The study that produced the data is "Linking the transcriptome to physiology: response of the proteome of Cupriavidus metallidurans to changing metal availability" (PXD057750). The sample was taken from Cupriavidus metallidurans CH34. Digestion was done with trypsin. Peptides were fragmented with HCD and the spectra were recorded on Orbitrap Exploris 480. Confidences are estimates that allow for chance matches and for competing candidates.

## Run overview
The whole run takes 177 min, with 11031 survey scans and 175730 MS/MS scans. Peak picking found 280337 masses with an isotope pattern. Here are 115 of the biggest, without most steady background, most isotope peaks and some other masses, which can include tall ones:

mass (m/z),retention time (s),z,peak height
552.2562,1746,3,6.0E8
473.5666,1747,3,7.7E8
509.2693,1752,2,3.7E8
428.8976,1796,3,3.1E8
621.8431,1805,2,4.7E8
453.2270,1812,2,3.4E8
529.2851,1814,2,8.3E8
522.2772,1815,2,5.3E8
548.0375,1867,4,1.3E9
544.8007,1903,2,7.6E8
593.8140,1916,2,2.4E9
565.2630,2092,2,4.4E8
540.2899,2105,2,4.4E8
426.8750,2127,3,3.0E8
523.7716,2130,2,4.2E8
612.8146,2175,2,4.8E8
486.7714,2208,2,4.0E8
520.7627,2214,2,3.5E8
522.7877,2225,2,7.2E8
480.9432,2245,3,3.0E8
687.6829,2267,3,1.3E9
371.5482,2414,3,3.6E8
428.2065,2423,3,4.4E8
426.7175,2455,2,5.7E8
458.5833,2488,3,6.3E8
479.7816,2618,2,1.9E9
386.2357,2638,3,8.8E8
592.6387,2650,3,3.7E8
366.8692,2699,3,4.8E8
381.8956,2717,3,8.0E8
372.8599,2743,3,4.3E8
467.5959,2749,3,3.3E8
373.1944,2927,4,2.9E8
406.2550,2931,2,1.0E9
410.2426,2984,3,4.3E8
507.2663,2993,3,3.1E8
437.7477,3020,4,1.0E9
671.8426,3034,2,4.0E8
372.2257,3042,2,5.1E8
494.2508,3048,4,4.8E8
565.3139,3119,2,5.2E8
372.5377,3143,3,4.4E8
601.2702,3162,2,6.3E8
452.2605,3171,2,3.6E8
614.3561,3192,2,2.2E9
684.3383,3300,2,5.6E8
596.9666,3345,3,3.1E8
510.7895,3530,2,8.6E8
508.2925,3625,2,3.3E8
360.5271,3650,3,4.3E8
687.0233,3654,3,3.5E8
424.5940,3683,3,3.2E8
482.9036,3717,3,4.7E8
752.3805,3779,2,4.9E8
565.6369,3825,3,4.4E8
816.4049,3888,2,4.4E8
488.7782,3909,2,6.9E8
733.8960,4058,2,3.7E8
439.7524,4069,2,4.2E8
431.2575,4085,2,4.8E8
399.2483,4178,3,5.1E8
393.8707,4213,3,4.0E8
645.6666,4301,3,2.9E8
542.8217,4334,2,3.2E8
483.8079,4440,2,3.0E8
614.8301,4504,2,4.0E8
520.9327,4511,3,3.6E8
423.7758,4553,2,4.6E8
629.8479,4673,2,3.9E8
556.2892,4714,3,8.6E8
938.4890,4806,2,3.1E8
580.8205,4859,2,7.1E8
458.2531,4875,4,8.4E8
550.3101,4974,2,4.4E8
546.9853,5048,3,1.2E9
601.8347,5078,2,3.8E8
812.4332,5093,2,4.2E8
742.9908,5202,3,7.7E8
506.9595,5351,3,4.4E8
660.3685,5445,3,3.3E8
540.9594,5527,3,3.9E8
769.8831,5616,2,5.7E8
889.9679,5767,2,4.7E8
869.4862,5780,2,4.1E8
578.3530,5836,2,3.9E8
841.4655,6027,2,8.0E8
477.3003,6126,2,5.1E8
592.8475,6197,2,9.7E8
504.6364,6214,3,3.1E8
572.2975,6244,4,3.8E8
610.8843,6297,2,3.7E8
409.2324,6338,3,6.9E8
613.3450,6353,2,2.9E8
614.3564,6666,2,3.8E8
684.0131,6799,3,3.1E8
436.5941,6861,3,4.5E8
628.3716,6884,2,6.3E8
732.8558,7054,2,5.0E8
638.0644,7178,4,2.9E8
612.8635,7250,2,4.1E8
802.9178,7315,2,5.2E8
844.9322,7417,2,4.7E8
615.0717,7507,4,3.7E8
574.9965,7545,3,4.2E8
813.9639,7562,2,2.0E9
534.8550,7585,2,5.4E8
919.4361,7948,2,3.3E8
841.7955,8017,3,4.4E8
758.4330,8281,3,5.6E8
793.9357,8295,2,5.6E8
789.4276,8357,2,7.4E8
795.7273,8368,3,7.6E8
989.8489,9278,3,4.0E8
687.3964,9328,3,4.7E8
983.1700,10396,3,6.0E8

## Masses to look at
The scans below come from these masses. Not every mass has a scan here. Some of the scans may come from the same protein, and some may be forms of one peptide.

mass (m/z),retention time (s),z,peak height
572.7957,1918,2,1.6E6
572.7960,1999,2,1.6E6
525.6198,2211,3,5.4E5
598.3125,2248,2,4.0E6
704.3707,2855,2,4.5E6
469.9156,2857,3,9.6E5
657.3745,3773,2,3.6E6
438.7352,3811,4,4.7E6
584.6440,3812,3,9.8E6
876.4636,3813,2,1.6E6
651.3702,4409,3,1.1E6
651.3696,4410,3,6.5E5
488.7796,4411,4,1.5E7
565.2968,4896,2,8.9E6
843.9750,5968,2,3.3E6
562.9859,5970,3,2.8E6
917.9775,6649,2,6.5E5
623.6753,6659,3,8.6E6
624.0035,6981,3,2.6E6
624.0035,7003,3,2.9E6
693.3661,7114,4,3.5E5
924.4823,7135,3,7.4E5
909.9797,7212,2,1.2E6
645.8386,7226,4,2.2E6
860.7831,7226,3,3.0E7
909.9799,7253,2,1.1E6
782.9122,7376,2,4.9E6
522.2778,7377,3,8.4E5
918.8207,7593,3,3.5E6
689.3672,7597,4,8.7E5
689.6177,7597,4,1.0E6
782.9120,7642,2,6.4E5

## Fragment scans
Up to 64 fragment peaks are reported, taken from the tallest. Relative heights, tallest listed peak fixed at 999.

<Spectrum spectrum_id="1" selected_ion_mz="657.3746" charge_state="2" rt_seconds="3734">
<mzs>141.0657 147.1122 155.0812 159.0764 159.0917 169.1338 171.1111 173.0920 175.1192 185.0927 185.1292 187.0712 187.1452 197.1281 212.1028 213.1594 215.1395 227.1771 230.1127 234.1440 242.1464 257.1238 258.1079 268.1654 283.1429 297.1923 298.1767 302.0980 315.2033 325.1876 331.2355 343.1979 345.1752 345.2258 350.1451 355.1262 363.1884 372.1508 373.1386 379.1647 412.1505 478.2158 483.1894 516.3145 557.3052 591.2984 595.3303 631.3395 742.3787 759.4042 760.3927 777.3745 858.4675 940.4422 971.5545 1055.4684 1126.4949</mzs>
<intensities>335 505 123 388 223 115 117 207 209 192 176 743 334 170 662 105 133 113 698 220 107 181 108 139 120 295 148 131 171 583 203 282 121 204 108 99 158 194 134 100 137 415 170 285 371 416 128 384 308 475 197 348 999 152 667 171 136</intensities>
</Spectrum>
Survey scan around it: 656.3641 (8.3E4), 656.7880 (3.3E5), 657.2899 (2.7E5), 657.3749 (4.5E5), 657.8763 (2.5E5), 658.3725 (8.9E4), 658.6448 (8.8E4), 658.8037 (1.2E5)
Peptide matches:
* GATLLVQDGQAIK (very high, 99%)
Fragment matches:
147.1122 y1
155.0812 internal AT-H2O
173.0920 internal AT
185.1292 internal AI
187.1452 internal TL-CO
197.1281 internal TL-H2O
212.1028 b3-H2O
213.1594 internal LV
215.1395 internal TL
227.1771 internal LL
230.1127 b3
257.1238 internal GQA
315.2033 a4
325.1876 b4-H2O
331.2355 y3
343.1979 b4
372.1508 internal DGQA
516.3145 y5
631.3395 y6
742.3787 y7-NH3
759.4042 y7
858.4675 y8
971.5545 y9

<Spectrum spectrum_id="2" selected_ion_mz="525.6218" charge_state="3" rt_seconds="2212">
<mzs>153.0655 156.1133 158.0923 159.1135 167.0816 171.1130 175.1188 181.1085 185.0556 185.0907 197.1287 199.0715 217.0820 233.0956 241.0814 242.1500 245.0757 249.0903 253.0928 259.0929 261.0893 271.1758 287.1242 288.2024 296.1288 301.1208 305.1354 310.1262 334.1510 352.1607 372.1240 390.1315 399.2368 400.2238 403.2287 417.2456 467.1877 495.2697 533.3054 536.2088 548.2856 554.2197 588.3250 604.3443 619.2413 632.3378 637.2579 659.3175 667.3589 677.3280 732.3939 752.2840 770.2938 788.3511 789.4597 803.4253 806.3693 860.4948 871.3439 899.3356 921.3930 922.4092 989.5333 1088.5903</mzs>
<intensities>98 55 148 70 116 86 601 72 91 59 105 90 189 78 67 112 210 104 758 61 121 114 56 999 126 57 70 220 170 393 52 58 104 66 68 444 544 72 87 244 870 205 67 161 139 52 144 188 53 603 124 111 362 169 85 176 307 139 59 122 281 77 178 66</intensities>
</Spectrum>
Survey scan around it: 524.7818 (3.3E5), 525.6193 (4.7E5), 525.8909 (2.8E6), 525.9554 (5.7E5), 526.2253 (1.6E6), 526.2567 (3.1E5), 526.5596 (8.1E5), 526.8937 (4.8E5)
Peptide matches:
* AAVASSVEAK[Carbamidomethyl]ATGTVR (high, 90%)
Fragment matches:
158.0923 y1-NH3
175.1188 y1
242.1500 b3
400.2238 b5
495.2697 y9²⁺
533.3054 y5
588.3250 y11²⁺
604.3443 y6
667.3589 y13²⁺
789.4597 y7
860.4948 y8
989.5333 y9
1088.5903 y10

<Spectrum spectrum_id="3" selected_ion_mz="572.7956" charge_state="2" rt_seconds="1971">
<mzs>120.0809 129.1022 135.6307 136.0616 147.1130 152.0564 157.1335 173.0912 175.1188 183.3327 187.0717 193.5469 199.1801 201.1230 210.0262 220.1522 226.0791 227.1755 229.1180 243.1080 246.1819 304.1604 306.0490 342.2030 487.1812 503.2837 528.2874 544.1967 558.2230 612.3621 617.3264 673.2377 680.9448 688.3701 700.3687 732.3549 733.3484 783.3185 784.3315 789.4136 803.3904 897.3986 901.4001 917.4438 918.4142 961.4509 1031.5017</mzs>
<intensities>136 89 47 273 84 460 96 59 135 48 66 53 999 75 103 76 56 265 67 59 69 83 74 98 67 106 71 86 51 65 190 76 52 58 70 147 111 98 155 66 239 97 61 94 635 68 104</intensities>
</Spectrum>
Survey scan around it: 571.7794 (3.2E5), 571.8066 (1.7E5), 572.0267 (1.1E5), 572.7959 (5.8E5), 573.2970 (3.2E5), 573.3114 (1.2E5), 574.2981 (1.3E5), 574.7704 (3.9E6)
Peptide matches:
* LLDAN[Deamidated]NQEVK (high, 95%)
Fragment matches:
129.1022 y1-H2O
147.1130 y1
187.0717 internal DA
199.1801 a2
201.1230 internal LD-CO
227.1755 b2
229.1180 internal LD
243.1080 internal NQ
246.1819 y2
342.2030 b3
487.1812 internal N[Deamidated]NQE
503.2837 y4
617.3264 y5
732.3549 y6
803.3904 y7
918.4142 y8
1031.5017 y9

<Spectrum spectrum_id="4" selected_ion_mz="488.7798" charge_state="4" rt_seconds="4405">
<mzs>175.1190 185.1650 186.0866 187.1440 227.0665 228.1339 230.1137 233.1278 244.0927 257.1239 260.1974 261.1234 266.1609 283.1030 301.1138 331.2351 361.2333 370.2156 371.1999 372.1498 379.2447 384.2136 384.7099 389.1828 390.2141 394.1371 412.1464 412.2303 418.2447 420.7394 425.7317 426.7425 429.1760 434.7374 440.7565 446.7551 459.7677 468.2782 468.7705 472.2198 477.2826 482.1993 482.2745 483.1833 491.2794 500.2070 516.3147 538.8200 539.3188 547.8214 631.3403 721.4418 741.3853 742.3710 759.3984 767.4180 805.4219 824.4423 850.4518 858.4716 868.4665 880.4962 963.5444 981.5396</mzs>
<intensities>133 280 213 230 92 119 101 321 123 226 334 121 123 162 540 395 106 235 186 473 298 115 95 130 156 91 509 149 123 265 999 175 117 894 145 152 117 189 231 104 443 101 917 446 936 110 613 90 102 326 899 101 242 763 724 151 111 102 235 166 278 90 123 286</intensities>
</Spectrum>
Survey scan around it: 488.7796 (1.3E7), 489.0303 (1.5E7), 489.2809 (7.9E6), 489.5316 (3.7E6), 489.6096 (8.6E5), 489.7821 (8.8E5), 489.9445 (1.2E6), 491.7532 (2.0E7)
Against scan 1, the neutral mass is about 638.36 Da heavier. Recurring here: scan 1's y3, y5, y6, y7 and y8. Shifted by that mass: scan 1's b3 to 868.4665 (b8 here).
Peptide matches:
* HKIPYGATLLVQDGQAIK (very high, 99%)
Fragment matches:
186.0866 internal GQ
228.1339 internal VQ
230.1137 internal GAT
233.1278 internal PY-CO
244.0927 internal QD
257.1239 internal GQA
260.1974 y2
261.1234 internal PY
266.1609 b2
301.1138 internal QDG
331.2351 y3
361.2333 b3-H2O
371.1999 y7-H2O²⁺
372.1498 internal DGQA
379.2447 b3
384.2136 b7²⁺
389.1828 internal PYGA
425.7317 b8-H2O²⁺
429.1760 internal QDGQ
434.7374 b8²⁺
482.2745 b9-H2O²⁺
491.2794 b9²⁺
516.3147 y5
538.8200 b10-H2O²⁺
539.3188 b10-H2O²⁺ isotope
547.8214 b10²⁺
631.3403 y6
741.3853 y7-H2O
742.3710 y7-NH3
759.3984 y7
767.4180 b7
850.4518 b8-H2O
858.4716 y8
868.4665 b8
963.5444 b9-H2O

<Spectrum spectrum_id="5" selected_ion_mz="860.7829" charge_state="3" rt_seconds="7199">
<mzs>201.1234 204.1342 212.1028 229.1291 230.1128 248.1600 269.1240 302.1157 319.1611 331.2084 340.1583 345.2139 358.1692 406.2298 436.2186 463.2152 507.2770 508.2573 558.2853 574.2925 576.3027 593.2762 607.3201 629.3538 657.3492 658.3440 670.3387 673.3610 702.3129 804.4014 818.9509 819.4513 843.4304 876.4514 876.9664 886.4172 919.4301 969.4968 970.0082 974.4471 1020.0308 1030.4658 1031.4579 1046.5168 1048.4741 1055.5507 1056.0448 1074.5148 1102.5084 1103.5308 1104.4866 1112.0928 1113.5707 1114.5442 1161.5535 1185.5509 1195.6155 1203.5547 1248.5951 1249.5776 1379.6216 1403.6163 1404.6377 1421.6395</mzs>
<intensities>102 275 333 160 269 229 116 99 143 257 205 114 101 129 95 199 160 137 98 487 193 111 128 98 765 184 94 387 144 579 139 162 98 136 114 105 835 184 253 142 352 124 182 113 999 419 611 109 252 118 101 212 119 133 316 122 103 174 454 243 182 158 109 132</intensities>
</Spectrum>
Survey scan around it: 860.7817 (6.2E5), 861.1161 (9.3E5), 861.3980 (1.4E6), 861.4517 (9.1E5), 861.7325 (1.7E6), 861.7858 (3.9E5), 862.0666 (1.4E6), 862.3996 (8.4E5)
Peptide matches:
* AGTQLATWDALTRPIVSEYTGTTK (very high, 99%)
Fragment matches:
212.1028 b3-H2O
230.1128 b3
248.1600 y2
340.1583 b4-H2O
358.1692 b4
406.2298 y4
507.2770 y5
670.3387 y6
818.9509 y15²⁺
819.4513 y15²⁺ isotope
876.4514 y16²⁺
886.4172 y8
969.4968 y17²⁺
1020.0308 y18²⁺
1055.5507 y19²⁺
1056.0448 y19²⁺ isotope
1112.0928 y20²⁺
1195.6155 y11
Likely also present: VGM[Oxidation]NVRWDGATMSLEDMVNEGVR, 3+, precursor 861.40. Ions: y3 331.2084, y5 574.2925, y6 673.3610, y7 804.4014, y8 919.4301, b8 974.4471, y9 1048.4741, b10 1102.5084, y10 1161.5535, b11 1203.5547, y11 1248.5951, y12 1379.6216

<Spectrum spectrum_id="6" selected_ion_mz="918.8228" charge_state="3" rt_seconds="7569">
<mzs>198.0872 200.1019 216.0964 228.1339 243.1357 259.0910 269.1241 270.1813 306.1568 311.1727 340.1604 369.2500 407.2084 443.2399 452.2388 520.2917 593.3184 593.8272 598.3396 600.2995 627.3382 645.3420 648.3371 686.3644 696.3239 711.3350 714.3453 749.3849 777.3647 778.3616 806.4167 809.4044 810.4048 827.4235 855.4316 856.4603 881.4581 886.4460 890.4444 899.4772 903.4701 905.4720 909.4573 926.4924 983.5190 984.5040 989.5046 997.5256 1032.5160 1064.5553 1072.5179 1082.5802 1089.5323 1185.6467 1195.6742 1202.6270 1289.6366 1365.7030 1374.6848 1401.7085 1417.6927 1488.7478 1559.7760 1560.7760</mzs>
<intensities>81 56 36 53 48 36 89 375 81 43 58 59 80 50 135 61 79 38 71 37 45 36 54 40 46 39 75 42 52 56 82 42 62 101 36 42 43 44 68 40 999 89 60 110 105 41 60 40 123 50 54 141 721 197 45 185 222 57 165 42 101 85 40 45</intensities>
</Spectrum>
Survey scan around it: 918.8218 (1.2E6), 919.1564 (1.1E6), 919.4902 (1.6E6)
Peptide matches:
* GVLVNSGEAVGVIAAQSIGEPGTQLTMR (very high, 99%)
Fragment matches:
198.0872 internal QS-H2O
200.1019 internal AQ
216.0964 internal QS
228.1339 internal AVG
270.1813 b3
306.1568 y2
369.2500 b4
407.2084 y3
443.2399 y8-H2O²⁺
452.2388 y8²⁺
520.2917 y4
627.3382 b7
645.3420 y12²⁺
648.3371 y5
749.3849 y6
806.4167 y7
809.4044 b9-H2O
810.4048 b9-NH3
827.4235 b9
886.4460 y8-NH3
903.4701 y8
909.4573 b10-NH3
926.4924 b10
983.5190 b11
1032.5160 y9
1064.5553 y21²⁺
1072.5179 y10-NH3
1082.5802 b12
1089.5323 y10
1195.6742 b13
1202.6270 y11
1289.6366 y12
1417.6927 y13
1488.7478 y14
1559.7760 y15
1560.7760 y15 isotope

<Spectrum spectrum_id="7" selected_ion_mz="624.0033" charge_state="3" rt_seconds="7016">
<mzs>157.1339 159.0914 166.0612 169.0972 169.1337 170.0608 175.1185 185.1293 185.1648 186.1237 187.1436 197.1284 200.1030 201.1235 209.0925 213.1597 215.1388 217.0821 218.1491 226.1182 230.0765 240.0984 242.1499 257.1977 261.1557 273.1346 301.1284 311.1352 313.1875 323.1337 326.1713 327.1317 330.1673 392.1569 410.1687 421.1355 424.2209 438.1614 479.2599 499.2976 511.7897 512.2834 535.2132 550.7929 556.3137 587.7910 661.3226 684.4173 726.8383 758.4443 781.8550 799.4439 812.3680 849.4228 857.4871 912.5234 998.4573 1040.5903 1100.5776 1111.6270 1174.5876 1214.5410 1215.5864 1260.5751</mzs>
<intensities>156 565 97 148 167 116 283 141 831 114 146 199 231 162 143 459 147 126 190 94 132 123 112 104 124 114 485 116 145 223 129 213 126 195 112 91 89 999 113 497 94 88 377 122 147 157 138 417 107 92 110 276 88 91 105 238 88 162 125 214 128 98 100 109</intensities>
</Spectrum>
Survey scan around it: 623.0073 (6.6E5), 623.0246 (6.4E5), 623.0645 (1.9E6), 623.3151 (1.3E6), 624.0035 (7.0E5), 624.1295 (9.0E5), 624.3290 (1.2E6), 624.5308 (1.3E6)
Peptide matches:
* LVITDLDGN[Deamidated]AHEFLIAK (low, 55%)
* something else (low, 45%)
Fragment matches:
185.1648 a2
201.1235 y2-NH3
213.1597 b2
218.1491 y2
550.7929 y10²⁺
857.4871 y7
1100.5776 y10
1215.5864 y11

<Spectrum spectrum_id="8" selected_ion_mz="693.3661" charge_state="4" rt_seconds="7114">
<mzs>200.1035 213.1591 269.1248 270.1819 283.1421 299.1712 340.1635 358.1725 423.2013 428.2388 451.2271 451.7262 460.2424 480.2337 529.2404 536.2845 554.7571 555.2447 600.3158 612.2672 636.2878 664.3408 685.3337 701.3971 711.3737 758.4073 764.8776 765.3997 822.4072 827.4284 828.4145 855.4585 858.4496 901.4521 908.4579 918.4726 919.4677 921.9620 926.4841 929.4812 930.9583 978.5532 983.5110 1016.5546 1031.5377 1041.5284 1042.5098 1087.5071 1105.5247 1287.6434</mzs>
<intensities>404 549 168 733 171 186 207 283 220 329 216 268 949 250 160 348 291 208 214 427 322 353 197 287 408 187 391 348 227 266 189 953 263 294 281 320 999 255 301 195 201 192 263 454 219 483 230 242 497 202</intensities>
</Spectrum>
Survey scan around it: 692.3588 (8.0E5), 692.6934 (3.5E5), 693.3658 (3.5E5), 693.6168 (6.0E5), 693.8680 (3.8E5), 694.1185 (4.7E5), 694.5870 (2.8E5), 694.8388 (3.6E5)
Compared with scan 6, this peptide measures about 15.99 Da heavier. The peaks in common include scan 6's b3, b9, b10 and b11. Shifted by that mass: scan 6's y3 to 423.2013, y4 to 536.2845, y5 to 664.3408, y7 to 822.4072, y8 to 919.4677.
Peptide matches:
* GVLVNSGEAVGVIAAQSIGEPGTQLTM[Oxidation]R (high, 90%)
Fragment matches:
200.1035 internal AQ
213.1591 internal VL
270.1819 b3
358.1725 internal VNSG
423.2013 y3
428.2388 y8-CH4SO²⁺
451.2271 y8-H2O²⁺
451.7262 y8-NH3²⁺
460.2424 y8²⁺
536.2845 y4
664.3408 y5
701.3971 y6-CH4SO
765.3997 y6
822.4072 y7
827.4284 b9
901.4521 y8-H2O
919.4677 y8
926.4841 b10
983.5110 b11
1041.5284 y10-CH4SO
1087.5071 y10-H2O
1105.5247 y10
1287.6434 y12-H2O

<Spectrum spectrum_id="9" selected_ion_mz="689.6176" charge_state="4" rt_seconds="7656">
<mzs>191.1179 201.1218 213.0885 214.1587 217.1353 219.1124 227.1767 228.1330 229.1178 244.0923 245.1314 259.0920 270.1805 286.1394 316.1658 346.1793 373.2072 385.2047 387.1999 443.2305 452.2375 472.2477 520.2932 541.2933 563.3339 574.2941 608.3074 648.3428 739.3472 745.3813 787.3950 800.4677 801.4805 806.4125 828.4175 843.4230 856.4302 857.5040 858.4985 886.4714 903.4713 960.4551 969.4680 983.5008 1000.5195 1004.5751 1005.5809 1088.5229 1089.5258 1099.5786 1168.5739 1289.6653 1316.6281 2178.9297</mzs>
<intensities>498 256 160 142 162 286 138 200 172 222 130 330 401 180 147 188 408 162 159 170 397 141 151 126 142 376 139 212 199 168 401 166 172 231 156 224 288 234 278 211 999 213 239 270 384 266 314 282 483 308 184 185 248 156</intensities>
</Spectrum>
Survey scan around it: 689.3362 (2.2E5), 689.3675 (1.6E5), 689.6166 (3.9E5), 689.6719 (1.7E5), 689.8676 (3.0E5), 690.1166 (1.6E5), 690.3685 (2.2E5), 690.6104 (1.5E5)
Peptide matches:
* GVLVNSGEAVGVIAAQSIGEPGTQLTMR via the M+1 peak (high, 90%)
Fragment matches:
228.1330 internal AVG
270.1805 b3
316.1658 y5-NH3²⁺
346.1793 internal LTM
443.2305 y8-H2O²⁺
452.2375 y8²⁺
520.2932 y4
648.3428 y5
806.4125 y7
828.4175 y16-NH3²⁺
886.4714 y17²⁺
903.4713 y8
983.5008 b11
1089.5258 y10
1289.6653 y12

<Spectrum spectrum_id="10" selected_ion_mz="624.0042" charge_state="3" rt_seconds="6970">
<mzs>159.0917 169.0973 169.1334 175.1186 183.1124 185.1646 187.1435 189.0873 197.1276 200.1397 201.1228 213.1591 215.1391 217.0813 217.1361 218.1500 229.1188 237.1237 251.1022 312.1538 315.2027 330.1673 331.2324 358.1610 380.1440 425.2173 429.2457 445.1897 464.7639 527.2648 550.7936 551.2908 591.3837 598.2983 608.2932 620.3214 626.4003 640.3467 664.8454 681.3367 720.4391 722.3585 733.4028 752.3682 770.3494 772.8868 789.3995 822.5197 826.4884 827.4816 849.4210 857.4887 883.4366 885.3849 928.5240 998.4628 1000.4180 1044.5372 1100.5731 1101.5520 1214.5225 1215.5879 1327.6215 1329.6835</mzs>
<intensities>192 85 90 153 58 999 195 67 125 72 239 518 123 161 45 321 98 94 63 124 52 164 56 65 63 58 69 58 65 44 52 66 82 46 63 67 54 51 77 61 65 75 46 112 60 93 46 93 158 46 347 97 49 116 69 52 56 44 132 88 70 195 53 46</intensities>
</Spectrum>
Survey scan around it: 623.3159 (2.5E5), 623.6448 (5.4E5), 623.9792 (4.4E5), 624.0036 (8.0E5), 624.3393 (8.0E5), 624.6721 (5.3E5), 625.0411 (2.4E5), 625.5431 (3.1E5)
Peptide matches:
* LVITDLDGN[Deamidated]AHEFLIAK (very high, 98%)
Fragment matches:
185.1646 a2
187.1435 internal IT-CO
189.0873 internal TD-CO
197.1276 internal IT-H2O
200.1397 y2-H2O
201.1228 y2-NH3
213.1591 b2
215.1391 internal IT
217.0813 internal TD
218.1500 y2
229.1188 internal DL
312.1538 internal ITD-H2O
330.1673 internal ITD
331.2324 y3
429.2457 y7²⁺
445.1897 internal TDLD
464.7639 y8²⁺
527.2648 internal HEFL
550.7936 y10²⁺
551.2908 y10²⁺ isotope
591.3837 y5
608.2932 y11²⁺
664.8454 y12²⁺
720.4391 y6
722.3585 y13²⁺
772.8868 y14²⁺
857.4887 y7
928.5240 y8
1100.5731 y10
1215.5879 y11

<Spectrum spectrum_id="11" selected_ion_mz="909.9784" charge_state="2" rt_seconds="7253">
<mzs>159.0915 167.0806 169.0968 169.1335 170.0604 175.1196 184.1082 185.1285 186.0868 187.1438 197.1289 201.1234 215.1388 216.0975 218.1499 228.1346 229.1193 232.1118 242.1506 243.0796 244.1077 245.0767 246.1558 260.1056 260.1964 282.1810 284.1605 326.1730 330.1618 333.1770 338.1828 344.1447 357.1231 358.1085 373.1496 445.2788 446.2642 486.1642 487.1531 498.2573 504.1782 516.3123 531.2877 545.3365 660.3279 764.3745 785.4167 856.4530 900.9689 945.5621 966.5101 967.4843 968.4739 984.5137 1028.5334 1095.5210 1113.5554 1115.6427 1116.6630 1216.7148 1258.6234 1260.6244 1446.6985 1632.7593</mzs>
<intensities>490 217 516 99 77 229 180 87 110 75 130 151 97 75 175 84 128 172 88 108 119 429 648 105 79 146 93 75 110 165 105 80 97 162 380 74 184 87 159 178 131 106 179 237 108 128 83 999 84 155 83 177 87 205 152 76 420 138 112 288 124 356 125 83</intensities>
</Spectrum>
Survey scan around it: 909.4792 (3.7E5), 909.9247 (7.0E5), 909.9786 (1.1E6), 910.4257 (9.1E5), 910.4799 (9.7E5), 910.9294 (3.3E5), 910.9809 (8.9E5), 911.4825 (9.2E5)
Peptide matches:
* QMDEVTGLSTLVVIDAK (very high, 99%)
Fragment matches:
201.1234 y2-NH3
218.1499 y2
232.1118 a2
243.0796 b2-NH3
260.1056 b2
333.1770 y3
344.1447 internal DEV
357.1231 b3-H2O
358.1085 b3-NH3
446.2642 y4
486.1642 b4-H2O
487.1531 b4-NH3
504.1782 b4
545.3365 y5
900.9689 p-H2O²⁺
945.5621 y9
1216.7148 y12

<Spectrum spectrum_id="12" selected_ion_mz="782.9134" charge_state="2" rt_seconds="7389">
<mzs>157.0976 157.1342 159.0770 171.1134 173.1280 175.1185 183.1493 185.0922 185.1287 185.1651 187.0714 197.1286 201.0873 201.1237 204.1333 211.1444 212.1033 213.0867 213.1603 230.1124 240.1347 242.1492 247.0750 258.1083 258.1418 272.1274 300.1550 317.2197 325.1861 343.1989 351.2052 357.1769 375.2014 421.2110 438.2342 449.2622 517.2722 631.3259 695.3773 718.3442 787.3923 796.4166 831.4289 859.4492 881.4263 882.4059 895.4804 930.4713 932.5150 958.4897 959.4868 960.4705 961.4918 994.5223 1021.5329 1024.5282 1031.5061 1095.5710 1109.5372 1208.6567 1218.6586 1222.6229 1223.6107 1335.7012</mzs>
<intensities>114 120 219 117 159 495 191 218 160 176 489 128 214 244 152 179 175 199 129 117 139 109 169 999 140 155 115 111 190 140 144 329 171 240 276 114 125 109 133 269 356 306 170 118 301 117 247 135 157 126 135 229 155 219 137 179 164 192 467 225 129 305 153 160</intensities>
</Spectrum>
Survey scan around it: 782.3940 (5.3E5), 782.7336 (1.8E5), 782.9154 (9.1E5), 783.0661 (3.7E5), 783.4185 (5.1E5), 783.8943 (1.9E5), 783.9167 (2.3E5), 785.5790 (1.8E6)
Peptide matches:
* DAAVLAEVTGTVSFGK (very high, 99%)
Fragment matches:
159.0770 a2
187.0714 b2
204.1333 y2
230.1124 a3
242.1492 internal AAV
258.1083 b3
300.1550 internal AEV
351.2052 y3
357.1769 b4
421.2110 y4-NH3
438.2342 y4
695.3773 y7
796.4166 y8
895.4804 y9
1024.5282 y10
1095.5710 y11
1208.6567 y12

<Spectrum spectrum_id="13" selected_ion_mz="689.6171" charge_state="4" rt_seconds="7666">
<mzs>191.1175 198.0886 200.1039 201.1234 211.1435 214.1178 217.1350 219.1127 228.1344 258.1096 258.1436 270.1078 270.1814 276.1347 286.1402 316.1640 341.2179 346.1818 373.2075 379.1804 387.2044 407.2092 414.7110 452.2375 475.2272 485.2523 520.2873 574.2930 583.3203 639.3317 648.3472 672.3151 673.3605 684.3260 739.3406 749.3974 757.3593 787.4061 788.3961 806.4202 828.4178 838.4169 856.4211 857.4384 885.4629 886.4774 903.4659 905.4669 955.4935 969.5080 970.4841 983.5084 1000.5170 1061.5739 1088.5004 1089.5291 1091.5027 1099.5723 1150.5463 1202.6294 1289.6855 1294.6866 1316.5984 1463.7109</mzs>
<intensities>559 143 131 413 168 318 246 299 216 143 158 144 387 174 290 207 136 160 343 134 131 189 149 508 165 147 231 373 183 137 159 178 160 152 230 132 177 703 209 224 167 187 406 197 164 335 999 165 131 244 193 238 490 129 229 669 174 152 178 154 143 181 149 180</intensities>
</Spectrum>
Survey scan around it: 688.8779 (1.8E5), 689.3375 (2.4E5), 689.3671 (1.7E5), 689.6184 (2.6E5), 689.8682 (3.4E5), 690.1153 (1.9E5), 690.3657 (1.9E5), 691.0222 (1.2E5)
Peptide matches:
* GVLVNSGEAVGVIAAQSIGEPGTQLTMR via the M+1 peak (high, 85%)
* something else (very low, 15%)
Fragment matches:
228.1344 internal AVG
258.1096 internal GEA
258.1436 internal SIG
270.1814 b3
316.1640 y5-NH3²⁺
341.2179 internal GVIA
346.1818 internal LTM
407.2092 y3
452.2375 y8²⁺
520.2873 y4
648.3472 y5
749.3974 y6
788.3961 y7-H2O
806.4202 y7
828.4178 y16-NH3²⁺
885.4629 y8-H2O
886.4774 y17²⁺
903.4659 y8
955.4935 y19-H2O²⁺
983.5084 b11
1089.5291 y10
1202.6294 y11

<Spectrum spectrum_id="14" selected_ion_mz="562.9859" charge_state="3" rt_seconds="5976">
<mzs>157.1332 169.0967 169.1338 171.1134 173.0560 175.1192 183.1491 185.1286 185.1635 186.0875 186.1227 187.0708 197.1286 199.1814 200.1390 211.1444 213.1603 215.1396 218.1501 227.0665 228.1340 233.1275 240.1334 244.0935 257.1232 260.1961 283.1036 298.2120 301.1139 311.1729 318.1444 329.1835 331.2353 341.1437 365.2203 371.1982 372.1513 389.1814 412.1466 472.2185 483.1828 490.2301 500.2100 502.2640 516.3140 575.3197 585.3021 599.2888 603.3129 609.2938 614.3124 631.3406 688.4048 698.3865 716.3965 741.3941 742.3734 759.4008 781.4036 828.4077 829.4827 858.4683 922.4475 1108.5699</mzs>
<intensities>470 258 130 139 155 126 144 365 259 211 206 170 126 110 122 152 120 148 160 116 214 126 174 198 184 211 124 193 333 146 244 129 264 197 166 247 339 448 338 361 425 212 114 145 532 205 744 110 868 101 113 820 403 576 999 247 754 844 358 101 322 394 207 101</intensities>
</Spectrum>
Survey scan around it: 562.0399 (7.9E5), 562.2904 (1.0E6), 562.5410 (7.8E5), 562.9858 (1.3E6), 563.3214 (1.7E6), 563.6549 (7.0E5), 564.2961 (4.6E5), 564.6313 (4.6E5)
Relative to scan 4, this peptide measures about 265.15 Da lighter. The peaks in common include that scan's y2, y3, y5, y6, y7 and y8. Moved by the same mass: that scan's b7 to 502.2640 (b5 here), b8 to 603.3129 (b6 here).
Peptide matches:
* IPYGATLLVQDGQAIK (very high, 99%)
Fragment matches:
157.1332 internal AI-CO
173.0560 internal DG
183.1491 a2
185.1286 internal AI
185.1635 internal LV-CO
186.0875 internal GQ
197.1286 internal TL-H2O
200.1390 internal VQ-CO
211.1444 b2
213.1603 internal LV
215.1396 internal TL
228.1340 internal VQ
244.0935 internal QD
257.1232 internal GQA
260.1961 y2
301.1139 internal QDG
318.1444 internal PYG
331.2353 y3
371.1982 y7-H2O²⁺
372.1513 internal DGQA
389.1814 internal PYGA
490.2301 internal PYGAT
502.2640 b5
516.3140 y5
575.3197 a6
585.3021 b6-H2O
603.3129 b6
614.3124 y6-NH3
631.3406 y6
688.4048 a7
698.3865 b7-H2O
716.3965 b7
741.3941 y7-H2O
742.3734 y7-NH3
759.4008 y7
829.4827 b8
858.4683 y8

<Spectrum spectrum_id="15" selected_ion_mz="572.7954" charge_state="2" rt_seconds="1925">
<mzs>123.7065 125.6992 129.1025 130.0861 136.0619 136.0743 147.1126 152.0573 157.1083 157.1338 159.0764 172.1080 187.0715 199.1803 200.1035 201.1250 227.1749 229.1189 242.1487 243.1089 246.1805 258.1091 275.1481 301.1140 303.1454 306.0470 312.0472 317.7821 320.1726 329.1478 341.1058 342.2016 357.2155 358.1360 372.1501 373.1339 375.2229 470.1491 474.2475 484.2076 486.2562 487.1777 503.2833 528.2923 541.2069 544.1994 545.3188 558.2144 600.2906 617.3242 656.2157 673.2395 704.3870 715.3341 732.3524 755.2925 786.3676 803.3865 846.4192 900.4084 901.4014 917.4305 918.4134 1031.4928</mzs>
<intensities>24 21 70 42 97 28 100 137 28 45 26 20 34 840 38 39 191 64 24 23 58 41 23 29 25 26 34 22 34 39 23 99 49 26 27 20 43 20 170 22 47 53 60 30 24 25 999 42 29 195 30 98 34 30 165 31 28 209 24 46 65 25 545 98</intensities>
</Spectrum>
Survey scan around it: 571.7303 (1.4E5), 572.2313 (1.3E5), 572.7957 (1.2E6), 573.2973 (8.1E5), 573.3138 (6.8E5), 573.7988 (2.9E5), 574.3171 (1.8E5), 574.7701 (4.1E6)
The same precursor as scan 3. Shared peaks include scan 3's y1, y2, y4, y5, y6, y7, y8 and y9.
Peptide matches:
* LLDAN[Deamidated]NQEVK (very high, 98%)
Fragment matches:
129.1025 y1-H2O
130.0861 y1-NH3
147.1126 y1
159.0764 internal DA-CO
187.0715 internal DA
199.1803 a2
201.1250 internal LD-CO
227.1749 b2
229.1189 internal LD
243.1089 internal NQ
246.1805 y2
258.1091 internal QE
301.1140 internal AN[Deamidated]N
342.2016 b3
357.2155 y3-H2O
358.1360 internal N[Deamidated]NQ
372.1501 internal NQE
375.2229 y3
486.2562 y4-NH3
487.1777 internal N[Deamidated]NQE
503.2833 y4
617.3242 y5
732.3524 y6
786.3676 y7-NH3
803.3865 y7
900.4084 y8-H2O
918.4134 y8
1031.4928 y9

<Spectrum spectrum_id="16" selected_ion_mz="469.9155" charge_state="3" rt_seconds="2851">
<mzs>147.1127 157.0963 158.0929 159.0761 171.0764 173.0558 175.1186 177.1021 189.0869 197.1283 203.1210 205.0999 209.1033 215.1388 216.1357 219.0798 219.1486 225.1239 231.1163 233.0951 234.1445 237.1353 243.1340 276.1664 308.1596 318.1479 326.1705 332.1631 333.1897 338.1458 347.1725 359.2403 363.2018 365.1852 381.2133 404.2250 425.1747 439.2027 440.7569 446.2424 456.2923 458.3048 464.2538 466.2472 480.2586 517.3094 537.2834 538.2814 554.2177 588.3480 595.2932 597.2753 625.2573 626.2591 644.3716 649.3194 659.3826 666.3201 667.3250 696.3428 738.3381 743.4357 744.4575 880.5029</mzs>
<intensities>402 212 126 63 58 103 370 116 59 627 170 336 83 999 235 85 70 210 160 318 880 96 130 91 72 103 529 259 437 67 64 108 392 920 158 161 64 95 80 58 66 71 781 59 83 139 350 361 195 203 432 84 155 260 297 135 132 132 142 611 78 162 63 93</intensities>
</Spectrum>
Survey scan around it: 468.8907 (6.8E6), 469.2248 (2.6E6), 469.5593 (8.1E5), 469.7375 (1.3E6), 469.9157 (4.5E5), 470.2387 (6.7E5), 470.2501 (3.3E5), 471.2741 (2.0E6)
Peptide matches:
* DGQQVHVGEVLAR (high, 90%)
Fragment matches:
158.0929 y1-NH3
173.0558 b2
175.1186 y1
359.2403 y3
440.7569 y8²⁺
458.3048 y4
644.3716 y6
743.4357 y7
880.5029 y8
Likely also present: TDAHEALEGFGTR, 3+, precursor 468.56. Ions: y2 276.1664, y3 333.1897, b4 425.1747, y4 480.2586, b5 554.2177, b6 625.2573, y6 666.3201, b7 738.3381

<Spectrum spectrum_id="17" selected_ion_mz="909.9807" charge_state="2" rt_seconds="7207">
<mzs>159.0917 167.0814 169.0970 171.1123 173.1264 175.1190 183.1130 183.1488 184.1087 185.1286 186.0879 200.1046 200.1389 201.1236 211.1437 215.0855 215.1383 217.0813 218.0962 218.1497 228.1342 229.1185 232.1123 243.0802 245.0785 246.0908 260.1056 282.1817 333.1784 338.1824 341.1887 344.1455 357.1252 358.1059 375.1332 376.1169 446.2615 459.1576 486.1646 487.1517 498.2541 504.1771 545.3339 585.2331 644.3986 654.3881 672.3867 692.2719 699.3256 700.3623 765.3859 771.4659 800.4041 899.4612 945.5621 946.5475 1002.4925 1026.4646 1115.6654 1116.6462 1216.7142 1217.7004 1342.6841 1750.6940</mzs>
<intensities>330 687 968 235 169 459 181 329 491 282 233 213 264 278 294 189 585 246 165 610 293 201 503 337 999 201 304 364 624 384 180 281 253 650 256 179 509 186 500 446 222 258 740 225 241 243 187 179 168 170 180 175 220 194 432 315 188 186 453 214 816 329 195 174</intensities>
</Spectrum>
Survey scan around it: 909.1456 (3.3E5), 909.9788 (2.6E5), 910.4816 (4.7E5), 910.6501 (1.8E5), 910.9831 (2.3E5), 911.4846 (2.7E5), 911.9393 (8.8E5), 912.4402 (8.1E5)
The same precursor as scan 11. The peaks in common include that scan's b2, b4, y2, y3, y4, y5, y9 and y12.
Peptide matches:
* QMDEVTGLSTLVVIDAK (very high, 99%)
Fragment matches:
200.1389 y2-H2O
201.1236 y2-NH3
218.1497 y2
232.1123 a2
243.0802 b2-NH3
260.1056 b2
333.1784 y3
344.1455 internal DEV
357.1252 b3-H2O
358.1059 b3-NH3
375.1332 b3
376.1169 internal MDE
446.2615 y4
486.1646 b4-H2O
487.1517 b4-NH3
504.1771 b4
545.3339 y5
585.2331 b5-H2O
644.3986 y6
945.5621 y9
1115.6654 y11
1216.7142 y12

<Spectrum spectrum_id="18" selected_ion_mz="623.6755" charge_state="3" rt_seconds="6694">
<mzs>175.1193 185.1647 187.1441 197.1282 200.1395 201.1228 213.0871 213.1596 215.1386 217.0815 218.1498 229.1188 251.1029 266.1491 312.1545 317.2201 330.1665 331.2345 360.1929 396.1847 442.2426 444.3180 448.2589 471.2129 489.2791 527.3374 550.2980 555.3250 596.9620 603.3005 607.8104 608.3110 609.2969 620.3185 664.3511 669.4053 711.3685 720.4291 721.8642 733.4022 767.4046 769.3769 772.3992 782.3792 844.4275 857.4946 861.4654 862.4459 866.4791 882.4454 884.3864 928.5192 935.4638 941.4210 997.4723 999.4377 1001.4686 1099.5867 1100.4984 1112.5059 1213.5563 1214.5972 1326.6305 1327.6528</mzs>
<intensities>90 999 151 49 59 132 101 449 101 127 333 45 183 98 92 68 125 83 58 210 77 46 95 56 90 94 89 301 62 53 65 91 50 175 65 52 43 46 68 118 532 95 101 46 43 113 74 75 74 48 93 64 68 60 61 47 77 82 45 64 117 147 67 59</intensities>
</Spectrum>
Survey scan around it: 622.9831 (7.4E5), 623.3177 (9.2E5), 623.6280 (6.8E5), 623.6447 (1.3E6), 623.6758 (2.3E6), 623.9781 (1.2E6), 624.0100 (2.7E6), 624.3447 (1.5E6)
Relative to scan 10, this peptide measures about 0.99 Da lighter. The peaks in common include scan 10's b2, y2, y3, y6, y7 and y8. Moved by the same mass, divided by the ion's charge: that scan's y10 to 1099.5867, y10²⁺ to 550.2980, y11²⁺ to 607.8104, y12²⁺ to 664.3511, y13²⁺ to 721.8642.
Peptide matches:
* LVITDLDGNAHEFLIAK (very high, 99%)
Fragment matches:
185.1647 a2
200.1395 y2-H2O
201.1228 y2-NH3
213.1596 b2
218.1498 y2
312.1545 internal ITD-H2O
330.1665 internal ITD
331.2345 y3
444.3180 y4
550.2980 y10²⁺
607.8104 y11²⁺
608.3110 y11²⁺ isotope
664.3511 y12²⁺
720.4291 y6
721.8642 y13²⁺
772.3992 y14²⁺
857.4946 y7
928.5192 y8
1099.5867 y10

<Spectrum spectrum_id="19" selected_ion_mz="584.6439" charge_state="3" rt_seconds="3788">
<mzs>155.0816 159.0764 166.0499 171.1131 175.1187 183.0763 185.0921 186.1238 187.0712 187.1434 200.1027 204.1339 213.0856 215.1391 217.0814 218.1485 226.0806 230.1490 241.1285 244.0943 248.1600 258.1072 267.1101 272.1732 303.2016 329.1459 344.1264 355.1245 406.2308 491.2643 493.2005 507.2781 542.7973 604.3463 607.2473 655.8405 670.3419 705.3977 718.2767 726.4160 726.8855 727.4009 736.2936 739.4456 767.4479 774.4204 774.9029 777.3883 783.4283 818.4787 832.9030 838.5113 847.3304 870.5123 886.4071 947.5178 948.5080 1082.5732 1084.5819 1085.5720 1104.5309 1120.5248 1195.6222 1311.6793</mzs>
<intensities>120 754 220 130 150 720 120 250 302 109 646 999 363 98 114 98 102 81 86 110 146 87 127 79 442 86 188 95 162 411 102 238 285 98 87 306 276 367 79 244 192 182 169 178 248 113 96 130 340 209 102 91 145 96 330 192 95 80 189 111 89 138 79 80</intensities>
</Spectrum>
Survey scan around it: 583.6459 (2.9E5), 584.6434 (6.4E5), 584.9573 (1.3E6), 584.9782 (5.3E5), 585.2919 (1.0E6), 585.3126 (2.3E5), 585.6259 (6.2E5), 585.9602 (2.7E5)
Relative to scan 5, the neutral mass is about 828.42 Da lighter. The peaks in common include that scan's y2, y4, y5, y6, y8 and y11.
Peptide matches:
* DALTRPIVSEYTGTTK (very high, 99%)
Fragment matches:
159.0764 a2
187.0712 b2
230.1490 y2-H2O
248.1600 y2
406.2308 y4
507.2781 y5
670.3419 y6
726.8855 y13²⁺
739.4456 a7
767.4479 b7
774.4204 y14-H2O²⁺
774.9029 y14-NH3²⁺
783.4283 y14²⁺
886.4071 y8
1082.5732 b10
1195.6222 y11

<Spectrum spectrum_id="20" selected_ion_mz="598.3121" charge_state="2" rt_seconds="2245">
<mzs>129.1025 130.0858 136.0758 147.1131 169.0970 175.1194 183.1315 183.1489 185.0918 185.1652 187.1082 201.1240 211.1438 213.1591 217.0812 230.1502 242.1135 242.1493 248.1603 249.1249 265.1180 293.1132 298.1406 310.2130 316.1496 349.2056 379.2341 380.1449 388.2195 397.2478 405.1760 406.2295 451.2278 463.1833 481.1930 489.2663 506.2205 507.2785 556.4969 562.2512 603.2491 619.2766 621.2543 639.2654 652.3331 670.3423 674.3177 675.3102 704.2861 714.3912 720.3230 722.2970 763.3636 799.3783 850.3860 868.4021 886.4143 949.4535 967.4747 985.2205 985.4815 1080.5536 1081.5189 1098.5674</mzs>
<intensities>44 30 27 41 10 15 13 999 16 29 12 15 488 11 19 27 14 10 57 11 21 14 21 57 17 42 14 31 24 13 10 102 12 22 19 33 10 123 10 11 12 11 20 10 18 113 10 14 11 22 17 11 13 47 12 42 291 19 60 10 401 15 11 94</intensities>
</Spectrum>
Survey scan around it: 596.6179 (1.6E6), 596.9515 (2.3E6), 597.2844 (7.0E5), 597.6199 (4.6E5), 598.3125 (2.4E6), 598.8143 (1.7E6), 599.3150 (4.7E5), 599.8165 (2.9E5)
Compared with scan 19, this peptide measures about 556.30 Da lighter. The peaks in common include scan 19's y2, y4, y5, y6 and y8. Shifted by that mass: that scan's b7 to 211.1438 (b2 here).
Peptide matches:
* PIVSEYTGTTK (very high, 99%)
Fragment matches:
129.1025 y1-H2O
130.0858 y1-NH3
136.0758 imm Y
147.1131 y1
169.0970 internal VS-H2O
183.1489 a2
185.1652 internal IV-CO
187.1082 internal VS
211.1438 b2
213.1591 internal IV
217.0812 internal SE
230.1502 y2-H2O
248.1603 y2
265.1180 internal YT
293.1132 internal EY
298.1406 internal VSE-H2O
310.2130 b3
316.1496 internal VSE
349.2056 y3
379.2341 b4-H2O
380.1449 internal SEY
388.2195 y4-H2O
397.2478 b4
406.2295 y4
481.1930 internal SEYT
489.2663 y5-H2O
507.2785 y5
652.3331 y6-H2O
670.3423 y6
799.3783 y7
868.4021 y8-H2O
886.4143 y8
967.4747 y9-H2O
985.4815 y9
1080.5536 y10-H2O
1098.5674 y10

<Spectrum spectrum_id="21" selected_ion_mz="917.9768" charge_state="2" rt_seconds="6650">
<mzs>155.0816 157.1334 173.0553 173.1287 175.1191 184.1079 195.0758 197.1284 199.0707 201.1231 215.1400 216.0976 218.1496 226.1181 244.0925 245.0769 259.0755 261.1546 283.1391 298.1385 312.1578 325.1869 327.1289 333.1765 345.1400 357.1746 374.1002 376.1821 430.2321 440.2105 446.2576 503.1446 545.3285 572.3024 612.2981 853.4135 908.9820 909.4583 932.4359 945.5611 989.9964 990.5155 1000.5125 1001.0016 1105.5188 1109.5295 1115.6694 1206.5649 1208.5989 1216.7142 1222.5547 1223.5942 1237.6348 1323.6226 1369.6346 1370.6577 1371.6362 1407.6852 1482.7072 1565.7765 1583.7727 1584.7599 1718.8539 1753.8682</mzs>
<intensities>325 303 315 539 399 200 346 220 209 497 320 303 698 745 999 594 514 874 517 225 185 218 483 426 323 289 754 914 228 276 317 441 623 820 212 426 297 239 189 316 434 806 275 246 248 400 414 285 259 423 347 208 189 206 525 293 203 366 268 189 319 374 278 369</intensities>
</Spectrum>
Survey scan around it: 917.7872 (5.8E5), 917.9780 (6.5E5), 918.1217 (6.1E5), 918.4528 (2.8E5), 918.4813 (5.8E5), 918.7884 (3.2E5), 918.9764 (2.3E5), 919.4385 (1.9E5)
Compared with scan 17, this peptide measures about 15.99 Da heavier. The peaks in common include scan 17's y2, y3, y4, y5, y9, y11 and y12.
Peptide matches:
* QM[Oxidation]DEVTGLSTLVVIDAK (high, 90%)
Fragment matches:
201.1231 y2-NH3
218.1496 y2
259.0755 b2-NH3
327.1289 b3-CH4SO
333.1765 y3
374.1002 b3-NH3
446.2576 y4
503.1446 b4-NH3
545.3285 y5
909.4583 p-NH3²⁺
945.5611 y9
1115.6694 y11
1216.7142 y12

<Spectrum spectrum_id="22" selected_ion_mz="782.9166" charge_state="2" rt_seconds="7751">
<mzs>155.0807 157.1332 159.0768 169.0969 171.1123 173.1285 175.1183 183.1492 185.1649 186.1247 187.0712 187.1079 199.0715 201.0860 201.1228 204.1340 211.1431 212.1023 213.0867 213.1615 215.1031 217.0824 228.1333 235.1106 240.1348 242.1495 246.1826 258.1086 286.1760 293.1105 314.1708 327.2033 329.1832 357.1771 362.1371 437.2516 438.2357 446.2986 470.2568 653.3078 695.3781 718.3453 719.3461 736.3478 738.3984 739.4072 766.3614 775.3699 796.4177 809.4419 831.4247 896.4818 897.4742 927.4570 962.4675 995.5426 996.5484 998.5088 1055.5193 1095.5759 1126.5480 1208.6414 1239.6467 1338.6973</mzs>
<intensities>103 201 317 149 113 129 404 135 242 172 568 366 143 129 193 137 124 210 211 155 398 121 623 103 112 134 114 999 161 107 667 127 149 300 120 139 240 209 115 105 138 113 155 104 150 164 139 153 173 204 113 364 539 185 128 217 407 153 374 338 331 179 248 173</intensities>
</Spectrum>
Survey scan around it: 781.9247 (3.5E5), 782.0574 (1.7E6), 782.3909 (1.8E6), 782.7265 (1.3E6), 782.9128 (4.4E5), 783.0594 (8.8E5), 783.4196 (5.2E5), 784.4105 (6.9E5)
The same precursor as scan 12, but 6 min later. The peaks in common include scan 12's b3, b4, y2, y4, y7, y8, y11 and y12.
Peptide matches:
* DAAVLAEVTGTVSFGK (very high, 99%)
Fragment matches:
159.0768 a2
186.1247 y2-H2O
187.0712 b2
187.1079 y2-NH3
204.1340 y2
242.1495 internal AAV
258.1086 b3
314.1708 internal LAE
329.1832 a4
357.1771 b4
438.2357 y4
470.2568 b5
695.3781 y7
796.4177 y8
1095.5759 y11
1208.6414 y12

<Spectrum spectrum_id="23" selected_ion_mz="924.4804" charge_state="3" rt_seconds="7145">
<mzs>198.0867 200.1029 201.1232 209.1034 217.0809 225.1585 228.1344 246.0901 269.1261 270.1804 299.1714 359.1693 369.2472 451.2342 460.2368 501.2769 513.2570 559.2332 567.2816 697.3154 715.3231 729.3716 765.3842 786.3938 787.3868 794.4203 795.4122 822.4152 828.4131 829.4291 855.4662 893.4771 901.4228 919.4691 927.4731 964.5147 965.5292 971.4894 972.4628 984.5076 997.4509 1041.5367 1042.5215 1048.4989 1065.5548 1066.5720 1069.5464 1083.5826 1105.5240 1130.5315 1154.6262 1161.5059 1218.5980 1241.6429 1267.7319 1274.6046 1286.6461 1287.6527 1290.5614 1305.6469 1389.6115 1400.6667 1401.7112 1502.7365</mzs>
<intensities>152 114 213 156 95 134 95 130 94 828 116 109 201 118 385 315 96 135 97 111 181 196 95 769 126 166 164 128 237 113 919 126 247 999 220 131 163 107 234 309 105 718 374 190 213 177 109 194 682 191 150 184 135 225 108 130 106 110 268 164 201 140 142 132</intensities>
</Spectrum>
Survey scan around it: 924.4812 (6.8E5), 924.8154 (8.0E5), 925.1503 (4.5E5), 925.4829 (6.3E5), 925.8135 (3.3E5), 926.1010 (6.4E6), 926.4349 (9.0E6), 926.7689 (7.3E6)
Against scan 8, the neutral mass is about 0.98 Da heavier. The peaks in common include scan 8's b3, y6, y7, y8, y8²⁺ and y10. Moved by the same mass: scan 8's b9 to 828.4131, b10 to 927.4731, b11 to 984.5076.
Peptide matches:
* GVLVN[Deamidated]SGEAVGVIAAQSIGEPGTQLTM[Oxidation]R (moderate, 80%)
* something else (very low, 20%)
Fragment matches:
228.1344 internal AVG
270.1804 b3
369.2472 b4
451.2342 y8-H2O²⁺
460.2368 y8²⁺
765.3842 y6
822.4152 y7
828.4131 b9
855.4662 y8-CH4SO
919.4691 y8
927.4731 b10
984.5076 b11
1041.5367 y10-CH4SO
1048.4989 y9
1065.5548 b12-H2O
1083.5826 b12
1105.5240 y10
1218.5980 y11
1241.6429 y12-CH4SO
1287.6527 y12-H2O
1305.6469 y12

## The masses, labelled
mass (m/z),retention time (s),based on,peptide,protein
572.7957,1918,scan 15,LLDAN[Deamidated]NQEVK,rpoC
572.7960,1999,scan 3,LLDAN[Deamidated]NQEVK,rpoC
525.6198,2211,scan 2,AAVASSVEAK[Carbamidomethyl]ATGTVR,rpoC
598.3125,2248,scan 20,PIVSEYTGTTK,rpoC
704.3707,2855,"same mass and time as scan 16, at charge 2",DGQQVHVGEVLAR,rpoC
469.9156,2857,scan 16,DGQQVHVGEVLAR,rpoC
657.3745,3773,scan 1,GATLLVQDGQAIK,rpoC
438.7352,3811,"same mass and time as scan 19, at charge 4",DALTRPIVSEYTGTTK,rpoC
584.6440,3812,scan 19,DALTRPIVSEYTGTTK,rpoC
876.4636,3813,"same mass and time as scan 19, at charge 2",DALTRPIVSEYTGTTK,rpoC
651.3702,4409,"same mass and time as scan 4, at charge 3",HKIPYGATLLVQDGQAIK,rpoC
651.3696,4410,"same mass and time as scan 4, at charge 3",HKIPYGATLLVQDGQAIK,rpoC
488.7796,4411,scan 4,HKIPYGATLLVQDGQAIK,rpoC
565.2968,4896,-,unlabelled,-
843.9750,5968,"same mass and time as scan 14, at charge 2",IPYGATLLVQDGQAIK,rpoC
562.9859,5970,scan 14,IPYGATLLVQDGQAIK,rpoC
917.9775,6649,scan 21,QM[Oxidation]DEVTGLSTLVVIDAK,rpoC
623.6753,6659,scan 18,LVITDLDGNAHEFLIAK,rpoC
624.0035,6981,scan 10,LVITDLDGN[Deamidated]AHEFLIAK,rpoC
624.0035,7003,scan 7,LVITDLDGN[Deamidated]AHEFLIAK (uncertain),"rpoC, if the peptide is right"
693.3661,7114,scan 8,GVLVNSGEAVGVIAAQSIGEPGTQLTM[Oxidation]R,rpoC
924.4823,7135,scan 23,GVLVN[Deamidated]SGEAVGVIAAQSIGEPGTQLTM[Oxidation]R (uncertain),"rpoC, if the peptide is right"
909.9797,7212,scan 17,QMDEVTGLSTLVVIDAK,rpoC
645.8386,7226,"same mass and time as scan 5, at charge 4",AGTQLATWDALTRPIVSEYTGTTK,rpoC
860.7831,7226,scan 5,AGTQLATWDALTRPIVSEYTGTTK,rpoC
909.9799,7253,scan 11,QMDEVTGLSTLVVIDAK,rpoC
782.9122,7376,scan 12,DAAVLAEVTGTVSFGK,rpoC
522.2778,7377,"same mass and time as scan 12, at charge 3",DAAVLAEVTGTVSFGK,rpoC
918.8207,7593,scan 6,GVLVNSGEAVGVIAAQSIGEPGTQLTMR,rpoC
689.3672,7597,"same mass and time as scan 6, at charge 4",GVLVNSGEAVGVIAAQSIGEPGTQLTMR,rpoC
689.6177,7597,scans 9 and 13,GVLVNSGEAVGVIAAQSIGEPGTQLTMR via the M+1 peak,rpoC
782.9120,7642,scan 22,DAAVLAEVTGTVSFGK,rpoC

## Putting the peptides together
- Scans 1, 2, 3, 4, 5, 6, 8, 9, 10, 11, 12, 13, 14, 15, 16, 17, 18, 19, 20, 21 and 22: 13 peptides of DNA-directed RNA polymerase subunit beta' (rpoC, Q1LI21). These scans cover residues 912-939, 950-965, 1002-1043, 1056-1072, 1087-1096, 1118-1130, 1159-1174 and 1182-1198 of its 1413 residues. Scans 7 and 23 may belong here too.